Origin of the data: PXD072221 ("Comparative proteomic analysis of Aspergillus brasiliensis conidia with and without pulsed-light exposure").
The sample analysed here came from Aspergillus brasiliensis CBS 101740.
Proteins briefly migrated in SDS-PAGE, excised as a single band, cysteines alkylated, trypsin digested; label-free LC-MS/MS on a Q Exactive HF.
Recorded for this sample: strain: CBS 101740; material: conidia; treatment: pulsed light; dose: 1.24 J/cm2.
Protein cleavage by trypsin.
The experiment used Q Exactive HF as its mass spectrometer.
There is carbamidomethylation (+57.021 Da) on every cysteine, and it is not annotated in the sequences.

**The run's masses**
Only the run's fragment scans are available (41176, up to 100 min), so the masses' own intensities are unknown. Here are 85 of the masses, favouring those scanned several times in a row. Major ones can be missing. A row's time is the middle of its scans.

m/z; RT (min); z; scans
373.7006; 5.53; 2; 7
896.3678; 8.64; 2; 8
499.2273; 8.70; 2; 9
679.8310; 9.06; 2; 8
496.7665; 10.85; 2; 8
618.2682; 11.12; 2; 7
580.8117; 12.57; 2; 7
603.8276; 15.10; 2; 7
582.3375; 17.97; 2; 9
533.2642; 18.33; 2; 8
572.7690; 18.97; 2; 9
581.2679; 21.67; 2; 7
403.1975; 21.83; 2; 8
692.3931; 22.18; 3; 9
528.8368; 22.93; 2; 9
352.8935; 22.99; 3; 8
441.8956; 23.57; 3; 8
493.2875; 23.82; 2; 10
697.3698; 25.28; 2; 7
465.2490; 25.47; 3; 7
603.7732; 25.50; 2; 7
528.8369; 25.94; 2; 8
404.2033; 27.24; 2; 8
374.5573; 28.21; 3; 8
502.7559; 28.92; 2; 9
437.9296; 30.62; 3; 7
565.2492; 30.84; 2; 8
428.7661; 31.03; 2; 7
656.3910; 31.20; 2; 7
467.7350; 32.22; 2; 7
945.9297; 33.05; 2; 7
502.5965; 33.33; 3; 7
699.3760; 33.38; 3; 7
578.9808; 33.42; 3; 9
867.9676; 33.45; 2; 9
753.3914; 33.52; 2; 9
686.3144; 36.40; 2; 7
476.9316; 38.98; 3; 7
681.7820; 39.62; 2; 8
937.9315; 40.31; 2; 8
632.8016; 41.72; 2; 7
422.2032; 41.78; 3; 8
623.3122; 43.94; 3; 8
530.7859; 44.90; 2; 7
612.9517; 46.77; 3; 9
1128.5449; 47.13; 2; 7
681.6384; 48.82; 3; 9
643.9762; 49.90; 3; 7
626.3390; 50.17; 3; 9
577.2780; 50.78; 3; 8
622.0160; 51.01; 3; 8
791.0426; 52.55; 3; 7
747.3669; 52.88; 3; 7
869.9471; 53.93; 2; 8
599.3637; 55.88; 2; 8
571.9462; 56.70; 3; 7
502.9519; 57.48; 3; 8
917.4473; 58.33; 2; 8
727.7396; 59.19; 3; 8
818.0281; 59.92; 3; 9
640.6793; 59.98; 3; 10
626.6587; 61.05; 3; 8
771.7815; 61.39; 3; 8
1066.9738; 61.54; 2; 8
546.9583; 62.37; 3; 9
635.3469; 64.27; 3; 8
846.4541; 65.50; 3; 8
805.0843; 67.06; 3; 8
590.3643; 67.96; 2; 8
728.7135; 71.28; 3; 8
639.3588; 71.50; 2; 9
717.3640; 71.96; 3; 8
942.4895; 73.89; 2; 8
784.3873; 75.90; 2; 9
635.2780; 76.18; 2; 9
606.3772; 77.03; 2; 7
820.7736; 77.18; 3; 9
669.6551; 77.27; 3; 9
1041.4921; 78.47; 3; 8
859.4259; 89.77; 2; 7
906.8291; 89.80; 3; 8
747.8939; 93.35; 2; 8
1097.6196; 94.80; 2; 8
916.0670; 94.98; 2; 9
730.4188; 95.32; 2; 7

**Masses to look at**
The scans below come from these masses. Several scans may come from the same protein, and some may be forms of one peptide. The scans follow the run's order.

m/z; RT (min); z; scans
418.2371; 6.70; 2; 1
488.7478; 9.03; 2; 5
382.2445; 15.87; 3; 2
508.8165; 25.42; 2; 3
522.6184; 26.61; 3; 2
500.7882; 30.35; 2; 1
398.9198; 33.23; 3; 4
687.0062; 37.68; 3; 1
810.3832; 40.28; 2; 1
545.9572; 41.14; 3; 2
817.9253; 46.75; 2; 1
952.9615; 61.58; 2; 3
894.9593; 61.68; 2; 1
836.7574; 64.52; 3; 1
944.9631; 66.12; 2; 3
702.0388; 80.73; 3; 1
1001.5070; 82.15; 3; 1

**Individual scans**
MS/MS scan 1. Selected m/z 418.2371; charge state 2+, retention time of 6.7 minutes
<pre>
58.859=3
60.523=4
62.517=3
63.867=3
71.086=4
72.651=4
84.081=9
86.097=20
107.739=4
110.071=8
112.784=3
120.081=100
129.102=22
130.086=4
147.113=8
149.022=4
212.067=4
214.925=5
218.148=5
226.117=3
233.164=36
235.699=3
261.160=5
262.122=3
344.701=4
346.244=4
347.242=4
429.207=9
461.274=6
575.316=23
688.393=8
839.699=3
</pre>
Fragment ions: y1 +K at 147.113 | y2 +A at 218.148 | y3 +K at 346.244 | y4 +D at 461.274 | y5 +N at 575.316 | y6 +L at 688.393 | y6++ at 344.701 | b2 +FL at 261.160 | y1-H2O at 129.102 | y1-NH3 at 130.086 | a2 at 233.164 | internal-NDKA at 429.207 | immonium K-NH3 at 84.081 | immonium L/I at 86.097 | immonium F at 120.081
Leading candidate: FLNDKAK (0.99)

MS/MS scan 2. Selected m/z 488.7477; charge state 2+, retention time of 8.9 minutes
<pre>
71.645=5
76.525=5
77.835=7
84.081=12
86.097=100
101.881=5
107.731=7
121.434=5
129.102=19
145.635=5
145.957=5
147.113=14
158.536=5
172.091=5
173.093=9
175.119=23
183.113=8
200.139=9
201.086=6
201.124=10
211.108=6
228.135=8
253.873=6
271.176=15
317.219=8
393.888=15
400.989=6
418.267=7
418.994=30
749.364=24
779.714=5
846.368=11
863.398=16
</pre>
Fragment ions: none made
Leading candidate: none found

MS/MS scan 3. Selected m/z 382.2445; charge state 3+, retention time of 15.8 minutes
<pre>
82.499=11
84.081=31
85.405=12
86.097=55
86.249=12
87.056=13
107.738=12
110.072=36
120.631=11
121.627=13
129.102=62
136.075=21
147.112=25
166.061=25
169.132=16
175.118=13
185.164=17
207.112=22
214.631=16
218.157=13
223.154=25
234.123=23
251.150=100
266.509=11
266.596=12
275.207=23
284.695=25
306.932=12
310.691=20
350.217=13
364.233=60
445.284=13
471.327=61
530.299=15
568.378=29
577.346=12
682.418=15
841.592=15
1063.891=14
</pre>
Fragment ions: y1 +K at 147.112 | y2 +K at 275.207 | y4 +PV at 471.327 | y5 +P at 568.378 | y5++ at 284.695 | y6 +N at 682.418 | b2 +LH at 251.150 | b3 +L at 364.233 | b5 +VN at 577.346 | y1-H2O at 129.102 | b4-H2O at 445.284 | a2 at 223.154 | internal-HLV at 350.217 | immonium K-NH3 at 84.081 | immonium L/I at 86.097 | immonium N at 87.056 | immonium H at 110.072
Leading candidate: LHLVNPPVKK (0.99)

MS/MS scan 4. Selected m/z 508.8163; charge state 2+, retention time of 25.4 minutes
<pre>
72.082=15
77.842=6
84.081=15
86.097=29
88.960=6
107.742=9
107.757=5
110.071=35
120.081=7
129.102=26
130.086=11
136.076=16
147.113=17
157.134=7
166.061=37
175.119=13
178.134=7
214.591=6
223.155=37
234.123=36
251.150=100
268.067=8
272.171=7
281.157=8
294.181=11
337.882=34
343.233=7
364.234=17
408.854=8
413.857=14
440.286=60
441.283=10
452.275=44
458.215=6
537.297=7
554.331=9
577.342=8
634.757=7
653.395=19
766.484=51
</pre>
Relative to scan 3, the neutral mass is about 128.09 Da lighter. Shared peaks include scan 3's b2, b3, b5 and y1. Shifted by that mass: scan 3's y4 to 343.233 (y3 here), y5 to 440.286 (y4 here), y6 to 554.331 (y5 here).
Fragment ions: y1 +K at 147.113 | y3 +PV at 343.233 | y4 +P at 440.286 | y5 +N at 554.331 | y6 +V at 653.395 | y7 +L at 766.484 | y8++ +H at 452.275 | b2 +LH at 251.150 | b3 +L at 364.234 | b5 +VN at 577.342 | y1-H2O at 129.102 | y1-NH3 at 130.086 | y5-NH3 at 537.297 | a2 at 223.155 | internal-PPV at 294.181 | immonium V at 72.082 | immonium K-NH3 at 84.081 | immonium L/I at 86.097 | immonium H at 110.071
Leading candidate: LHLVNPPVK (0.99)

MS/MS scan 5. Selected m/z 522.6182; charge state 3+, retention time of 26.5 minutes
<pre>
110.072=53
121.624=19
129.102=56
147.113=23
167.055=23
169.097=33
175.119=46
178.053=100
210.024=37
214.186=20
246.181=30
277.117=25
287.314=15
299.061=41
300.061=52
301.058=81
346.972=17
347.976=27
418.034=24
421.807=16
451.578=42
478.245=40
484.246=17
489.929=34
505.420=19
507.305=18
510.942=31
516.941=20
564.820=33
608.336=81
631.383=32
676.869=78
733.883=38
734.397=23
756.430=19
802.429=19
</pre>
Fragment ions: y1 +R at 175.119 | y8++ at 507.305 | y9++ +D at 564.820 | y10++ +S at 608.336 | y11++ +H at 676.869 | y11+++ at 451.578 | y12++ +N at 733.883 | b5++ at 277.117 | parent-NH3+++ at 516.941 | immonium H at 110.072
Leading candidate: VNHSDREVELVLR (0.99)

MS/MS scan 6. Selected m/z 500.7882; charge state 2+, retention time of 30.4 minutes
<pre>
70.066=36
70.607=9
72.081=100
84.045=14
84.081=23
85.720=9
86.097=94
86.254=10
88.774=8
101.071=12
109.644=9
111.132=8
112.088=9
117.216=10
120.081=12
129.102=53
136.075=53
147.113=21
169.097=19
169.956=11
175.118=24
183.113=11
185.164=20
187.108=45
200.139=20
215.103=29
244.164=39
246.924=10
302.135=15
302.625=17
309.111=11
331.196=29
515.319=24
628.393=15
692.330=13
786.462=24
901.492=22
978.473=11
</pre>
Fragment ions: y1 +K at 147.113 | y2 +P at 244.164 | y3 +S at 331.196 | y5 +AI at 515.319 | y6 +I at 628.393 | y8 +SA at 786.462 | y9 +D at 901.492 | b2 +VD at 215.103 | b3 +S at 302.135 | y1-H2O at 129.102 | a2 at 187.108 | immonium P at 70.066 | immonium V at 72.081 | immonium K-NH3 at 84.081 | immonium L/I at 86.097
Leading candidate: VDSAIAISPK (0.99)

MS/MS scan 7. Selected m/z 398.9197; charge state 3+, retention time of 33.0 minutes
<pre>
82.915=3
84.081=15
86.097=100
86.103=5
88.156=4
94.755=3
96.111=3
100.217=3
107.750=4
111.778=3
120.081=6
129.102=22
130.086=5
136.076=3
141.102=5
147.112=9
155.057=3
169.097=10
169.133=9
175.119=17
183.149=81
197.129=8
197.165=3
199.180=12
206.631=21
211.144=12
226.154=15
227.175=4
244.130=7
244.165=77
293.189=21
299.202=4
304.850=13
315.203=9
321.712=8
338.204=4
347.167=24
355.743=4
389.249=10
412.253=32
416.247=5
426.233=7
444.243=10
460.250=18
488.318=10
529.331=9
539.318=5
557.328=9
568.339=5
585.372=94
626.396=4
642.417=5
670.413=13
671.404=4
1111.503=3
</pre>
Fragment ions: y1 +K at 147.112 | y2 +P at 244.165 | y3 +A at 315.203 | y4 +P at 412.253 | y4++ at 206.631 | b2 +II at 227.175 | b5 +KDS at 557.328 | b6 +L at 670.413 | y1-H2O at 129.102 | y1-NH3 at 130.086 | y2-H2O at 226.154 | b3-H2O++ at 169.133 | b5-H2O at 539.318 | a2 at 199.180 | a5 at 529.331 | a6 at 642.417 | internal-IKDS at 444.243 | immonium K-NH3 at 84.081 | immonium L/I at 86.097
Leading candidate: IIKDSLLPAPK (0.99)

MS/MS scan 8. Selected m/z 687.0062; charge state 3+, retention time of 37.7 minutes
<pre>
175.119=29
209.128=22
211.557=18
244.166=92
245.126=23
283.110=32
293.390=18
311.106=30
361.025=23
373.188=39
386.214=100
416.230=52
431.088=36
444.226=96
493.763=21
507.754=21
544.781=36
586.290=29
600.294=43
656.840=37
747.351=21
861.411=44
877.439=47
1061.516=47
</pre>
Fragment ions: y1 +R at 175.119 | y3 +PN at 386.214 | y6 +VM(ox)D at 747.351 | b7 at 877.439 | b8++ +H at 507.754 | b10++ +GQ at 600.294 | b11++ +L at 656.840
Leading candidate: SDLYRLEHGQLVM(ox)DPNR (0.90)

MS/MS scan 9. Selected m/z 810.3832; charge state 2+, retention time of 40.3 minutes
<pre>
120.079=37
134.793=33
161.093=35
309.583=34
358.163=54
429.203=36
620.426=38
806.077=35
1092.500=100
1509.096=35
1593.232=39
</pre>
Fragment ions: y10 at 1092.500 | b3 +LED at 358.163 | b4 +A at 429.203
Leading candidate: LEDAVSAEESEELAK (0.60) or something else (0.40)

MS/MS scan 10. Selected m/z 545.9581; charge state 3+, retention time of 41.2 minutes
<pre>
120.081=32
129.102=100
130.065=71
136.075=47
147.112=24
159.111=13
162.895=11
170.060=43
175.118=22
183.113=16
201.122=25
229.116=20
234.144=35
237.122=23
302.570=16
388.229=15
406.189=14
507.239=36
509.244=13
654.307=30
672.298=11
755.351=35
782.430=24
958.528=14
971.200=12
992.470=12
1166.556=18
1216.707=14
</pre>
Fragment ions: y1 +K at 147.112 | y2 +S at 234.144 | y4 +GD at 406.189 | y5 +T at 507.239 | y6 +F at 654.307 | y7 +T at 755.351 | y11 at 1166.556 | b2 +ID at 229.116 | b7 at 782.430 | y1-H2O at 129.102 | a2 at 201.122 | immonium F at 120.081
Leading candidate: IDIKPTNVTFTGDSK (0.99)

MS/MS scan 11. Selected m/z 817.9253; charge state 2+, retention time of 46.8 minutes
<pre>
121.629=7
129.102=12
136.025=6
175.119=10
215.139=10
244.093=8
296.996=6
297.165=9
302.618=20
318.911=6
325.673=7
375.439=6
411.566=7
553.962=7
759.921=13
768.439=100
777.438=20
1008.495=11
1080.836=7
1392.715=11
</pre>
Fragment ions: none made
Leading candidate: unknown

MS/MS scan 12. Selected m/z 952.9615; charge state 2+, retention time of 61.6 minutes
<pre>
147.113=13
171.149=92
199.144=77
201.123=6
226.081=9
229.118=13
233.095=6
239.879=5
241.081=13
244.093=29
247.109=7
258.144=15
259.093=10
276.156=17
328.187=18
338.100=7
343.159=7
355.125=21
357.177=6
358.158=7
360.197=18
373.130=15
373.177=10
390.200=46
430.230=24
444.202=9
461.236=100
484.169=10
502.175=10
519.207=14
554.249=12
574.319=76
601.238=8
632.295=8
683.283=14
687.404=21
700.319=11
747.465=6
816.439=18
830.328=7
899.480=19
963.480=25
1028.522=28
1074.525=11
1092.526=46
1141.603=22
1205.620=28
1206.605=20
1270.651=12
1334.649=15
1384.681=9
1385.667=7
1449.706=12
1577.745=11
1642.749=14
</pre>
Fragment ions: y1 +K at 147.113 | y2 +E at 276.156 | y3 +N at 390.200 | y4 +A at 461.236 | y5 +I at 574.319 | y6 +I at 687.404 | y7 +E at 816.439 | y8 +M(ox) at 963.480 | y9 +E at 1092.526 | y11 +EL at 1334.649 | y13 +EN at 1577.745 | b2 +VV at 199.144 | b3 +E at 328.187 | b6 +ENE at 700.319 | y2-H2O at 258.144 | y8-CH4SO at 899.480 | y9-CH4SO at 1028.522 | y10-CH4SO at 1141.603 | y11-CH4SO at 1270.651 | b5-NH3 at 554.249 | b6-NH3 at 683.283 | a2 at 171.149 | internal-VE-CO at 201.123 | internal-EN-H2O at 226.081 | internal-VE at 229.118 | internal-EE-H2O at 241.081 | internal-EN at 244.093 | internal-EE at 259.093 | internal-NEL at 357.177 | internal-EENE at 502.175
Leading candidate: VVEENELEM(ox)EIIANEK (0.99)

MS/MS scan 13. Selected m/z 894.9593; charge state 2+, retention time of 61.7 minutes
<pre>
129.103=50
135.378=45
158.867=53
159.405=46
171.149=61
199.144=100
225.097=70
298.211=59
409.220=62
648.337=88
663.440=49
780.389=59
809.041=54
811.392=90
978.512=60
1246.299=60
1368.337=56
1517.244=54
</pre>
Fragment ions: y5 at 648.337 | y6 +Y at 811.392 | b2 +HS at 225.097 | b4 +IA at 409.220 | b7 +EEL at 780.389 | b9 +VV at 978.512 | y1-H2O at 129.103
Leading candidate: HSIAEELVVYPQFEK (0.90)

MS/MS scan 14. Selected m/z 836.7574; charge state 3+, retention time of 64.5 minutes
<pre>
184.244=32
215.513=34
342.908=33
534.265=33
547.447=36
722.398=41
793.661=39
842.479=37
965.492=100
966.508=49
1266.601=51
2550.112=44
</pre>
Fragment ions: y8 at 965.492 | b6 at 722.398 | b11 at 1266.601
Leading candidate: ILQHMVDTQAEYIMELTDKTK as its M+1 isotope (0.60) or something else (0.40)

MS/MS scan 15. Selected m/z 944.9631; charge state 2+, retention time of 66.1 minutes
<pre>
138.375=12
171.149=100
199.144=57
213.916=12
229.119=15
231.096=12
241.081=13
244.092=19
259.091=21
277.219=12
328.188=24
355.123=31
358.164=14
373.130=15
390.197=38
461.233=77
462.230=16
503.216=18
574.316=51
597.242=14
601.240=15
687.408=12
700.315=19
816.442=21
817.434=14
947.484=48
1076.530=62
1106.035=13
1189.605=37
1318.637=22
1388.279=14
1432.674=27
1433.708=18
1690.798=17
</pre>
Compared with scan 12, the neutral mass is about 16.00 Da lighter. Recurring here: scan 12's b2, b3, b6, y3, y4, y5, y6 and y7. Shifted by that mass: scan 12's y8 to 947.484, y9 to 1076.530, y11 to 1318.637.
Fragment ions: y3 +NEK at 390.197 | y4 +A at 461.233 | y5 +I at 574.316 | y6 +I at 687.408 | y7 +E at 816.442 | y8 +M at 947.484 | y9 +E at 1076.530 | y10 +L at 1189.605 | y11 +E at 1318.637 | y12 +N at 1432.674 | y14 +EE at 1690.798 | b2 +VV at 199.144 | b3 +E at 328.188 | b6 +ENE at 700.315 | a2 at 171.149 | internal-VE at 229.119 | internal-EE-CO at 231.096 | internal-EE-H2O at 241.081 | internal-EN at 244.092 | internal-EE at 259.091 | internal-ELEM at 503.216
Leading candidate: VVEENELEMEIIANEK (0.99)

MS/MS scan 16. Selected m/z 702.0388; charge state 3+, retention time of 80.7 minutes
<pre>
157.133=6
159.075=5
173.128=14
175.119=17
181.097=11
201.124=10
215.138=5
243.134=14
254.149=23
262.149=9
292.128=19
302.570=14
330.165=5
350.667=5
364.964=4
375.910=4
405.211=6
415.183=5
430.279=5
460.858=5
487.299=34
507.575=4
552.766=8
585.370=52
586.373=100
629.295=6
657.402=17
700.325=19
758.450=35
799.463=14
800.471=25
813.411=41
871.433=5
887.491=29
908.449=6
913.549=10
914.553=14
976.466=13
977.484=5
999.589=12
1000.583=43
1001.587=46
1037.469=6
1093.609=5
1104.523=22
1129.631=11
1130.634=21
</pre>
Fragment ions: y1 +R at 175.119 | y4 +AAI at 430.279 | y5 +G at 487.299 | y6 +V at 586.373 | y7 +A at 657.402 | y8 +T at 758.450 | y9 +E at 887.491 | y10 +L at 1000.583 | b6 at 629.295 | b7 +A at 700.325 | b7++ at 350.667 | b8 +I at 813.411 | b9 +Y at 976.466 | b10 +Q at 1104.523 | b10++ at 552.766 | internal-LE-CO at 215.138 | internal-LE at 243.134 | internal-YQ at 292.128 | internal-IYQ at 405.211 | y10 M+1 at 1001.587
Leading candidate: KGEADQAIYQLETAVGAAIR (0.99)

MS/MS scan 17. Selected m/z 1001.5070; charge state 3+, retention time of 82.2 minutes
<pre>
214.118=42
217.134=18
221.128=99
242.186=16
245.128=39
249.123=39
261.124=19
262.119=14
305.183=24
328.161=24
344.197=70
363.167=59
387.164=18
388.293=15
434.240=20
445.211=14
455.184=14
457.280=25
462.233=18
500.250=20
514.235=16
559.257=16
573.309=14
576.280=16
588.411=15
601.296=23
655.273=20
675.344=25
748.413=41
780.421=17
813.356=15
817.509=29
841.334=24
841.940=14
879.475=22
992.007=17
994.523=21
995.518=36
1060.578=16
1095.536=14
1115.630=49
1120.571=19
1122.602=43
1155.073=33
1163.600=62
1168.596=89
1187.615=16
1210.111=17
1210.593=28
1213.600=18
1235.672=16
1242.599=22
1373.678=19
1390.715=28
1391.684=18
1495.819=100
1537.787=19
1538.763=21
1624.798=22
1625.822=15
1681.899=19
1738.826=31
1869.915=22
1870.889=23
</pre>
Fragment ions: y3 +IKK at 388.293 | y5 +SI at 588.411 | y7 +TQ at 817.509 | y12 at 1390.715 | y13 +F at 1537.787 | y14 +S at 1624.798 | y16 +MN at 1869.915 | y17++ +L at 992.007 | y20++ +PFV at 1163.600 | b2 +TF at 249.123 | b3 +N at 363.167 | b4 +V at 462.233 | b5 +N at 576.280 | b6 +V at 675.344 | y12-NH3 at 1373.678 | y20-NH3++ at 1155.073 | b4-NH3 at 445.211 | b5-NH3 at 559.257 | a2 at 221.128 | a4 at 434.240 | internal-NVN at 328.161 | internal-VPF at 344.197 | internal-PFVL at 457.280
Leading candidate: TFNVNVPFVLMNSFNTDQDTQSIIKK as its M+2 isotope (0.95)

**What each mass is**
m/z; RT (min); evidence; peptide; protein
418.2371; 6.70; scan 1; FLNDKAK; UTP--glucose-1-phosphate uridylyltransferase (A0A1L9U4G0)
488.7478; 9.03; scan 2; no label; -
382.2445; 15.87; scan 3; LHLVNPPVKK; DUF6699 domain-containing protein (A0A1L9UR25)
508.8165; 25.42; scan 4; LHLVNPPVK; DUF6699 domain-containing protein (A0A1L9UR25)
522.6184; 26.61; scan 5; VNHSDREVELVLR; CS domain-containing protein (A0A1L9V0C6)
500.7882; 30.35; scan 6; VDSAIAISPK; DUF6699 domain-containing protein (A0A1L9UR25)
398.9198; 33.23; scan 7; IIKDSLLPAPK; UTP--glucose-1-phosphate uridylyltransferase (A0A1L9U4G0)
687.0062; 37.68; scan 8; SDLYRLEHGQLVM(ox)DPNR; UTP--glucose-1-phosphate uridylyltransferase (A0A1L9U4G0)
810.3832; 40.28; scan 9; LEDAVSAEESEELAK (uncertain); Hemerythrin-like domain-containing protein (A0A1L9UUQ0), if the peptide is right
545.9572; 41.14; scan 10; IDIKPTNVTFTGDSK; CS domain-containing protein (A0A1L9V0C6)
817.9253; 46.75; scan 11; no label; -
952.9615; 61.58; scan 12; VVEENELEM(ox)EIIANEK; UTP--glucose-1-phosphate uridylyltransferase (A0A1L9U4G0)
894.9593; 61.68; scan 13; HSIAEELVVYPQFEK; Hemerythrin-like domain-containing protein (A0A1L9UUQ0)
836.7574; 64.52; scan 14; ILQHMVDTQAEYIMELTDKTK as its M+1 isotope (uncertain); UTP--glucose-1-phosphate uridylyltransferase (A0A1L9U4G0), if the peptide is right
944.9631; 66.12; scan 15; VVEENELEMEIIANEK; UTP--glucose-1-phosphate uridylyltransferase (A0A1L9U4G0)
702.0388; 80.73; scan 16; KGEADQAIYQLETAVGAAIR; UTP--glucose-1-phosphate uridylyltransferase (A0A1L9U4G0)
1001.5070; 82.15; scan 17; TFNVNVPFVLMNSFNTDQDTQSIIKK as its M+2 isotope; UTP--glucose-1-phosphate uridylyltransferase (A0A1L9U4G0)

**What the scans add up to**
- Scans 1, 7, 8, 12, 15, 16 and 17: 6 peptides of UTP--glucose-1-phosphate uridylyltransferase (ASPBRDRAFT_59659, A0A1L9U4G0). These scans cover residues 82-88, 167-192, 211-221, 350-365, 372-391 and 420-436 of its 521 residues. Scan 14 may belong here too.
- Scans 3, 4 and 6: 3 peptides of DUF6699 domain-containing protein (ASPBRDRAFT_122521, A0A1L9UR25). These scans cover residues 8-17 and 81-90 of its 174 residues.
- Scans 5 and 10: 2 peptides of CS domain-containing protein (ASPBRDRAFT_231888, A0A1L9V0C6). These scans cover residues 43-57 and 79-91 of its 148 residues.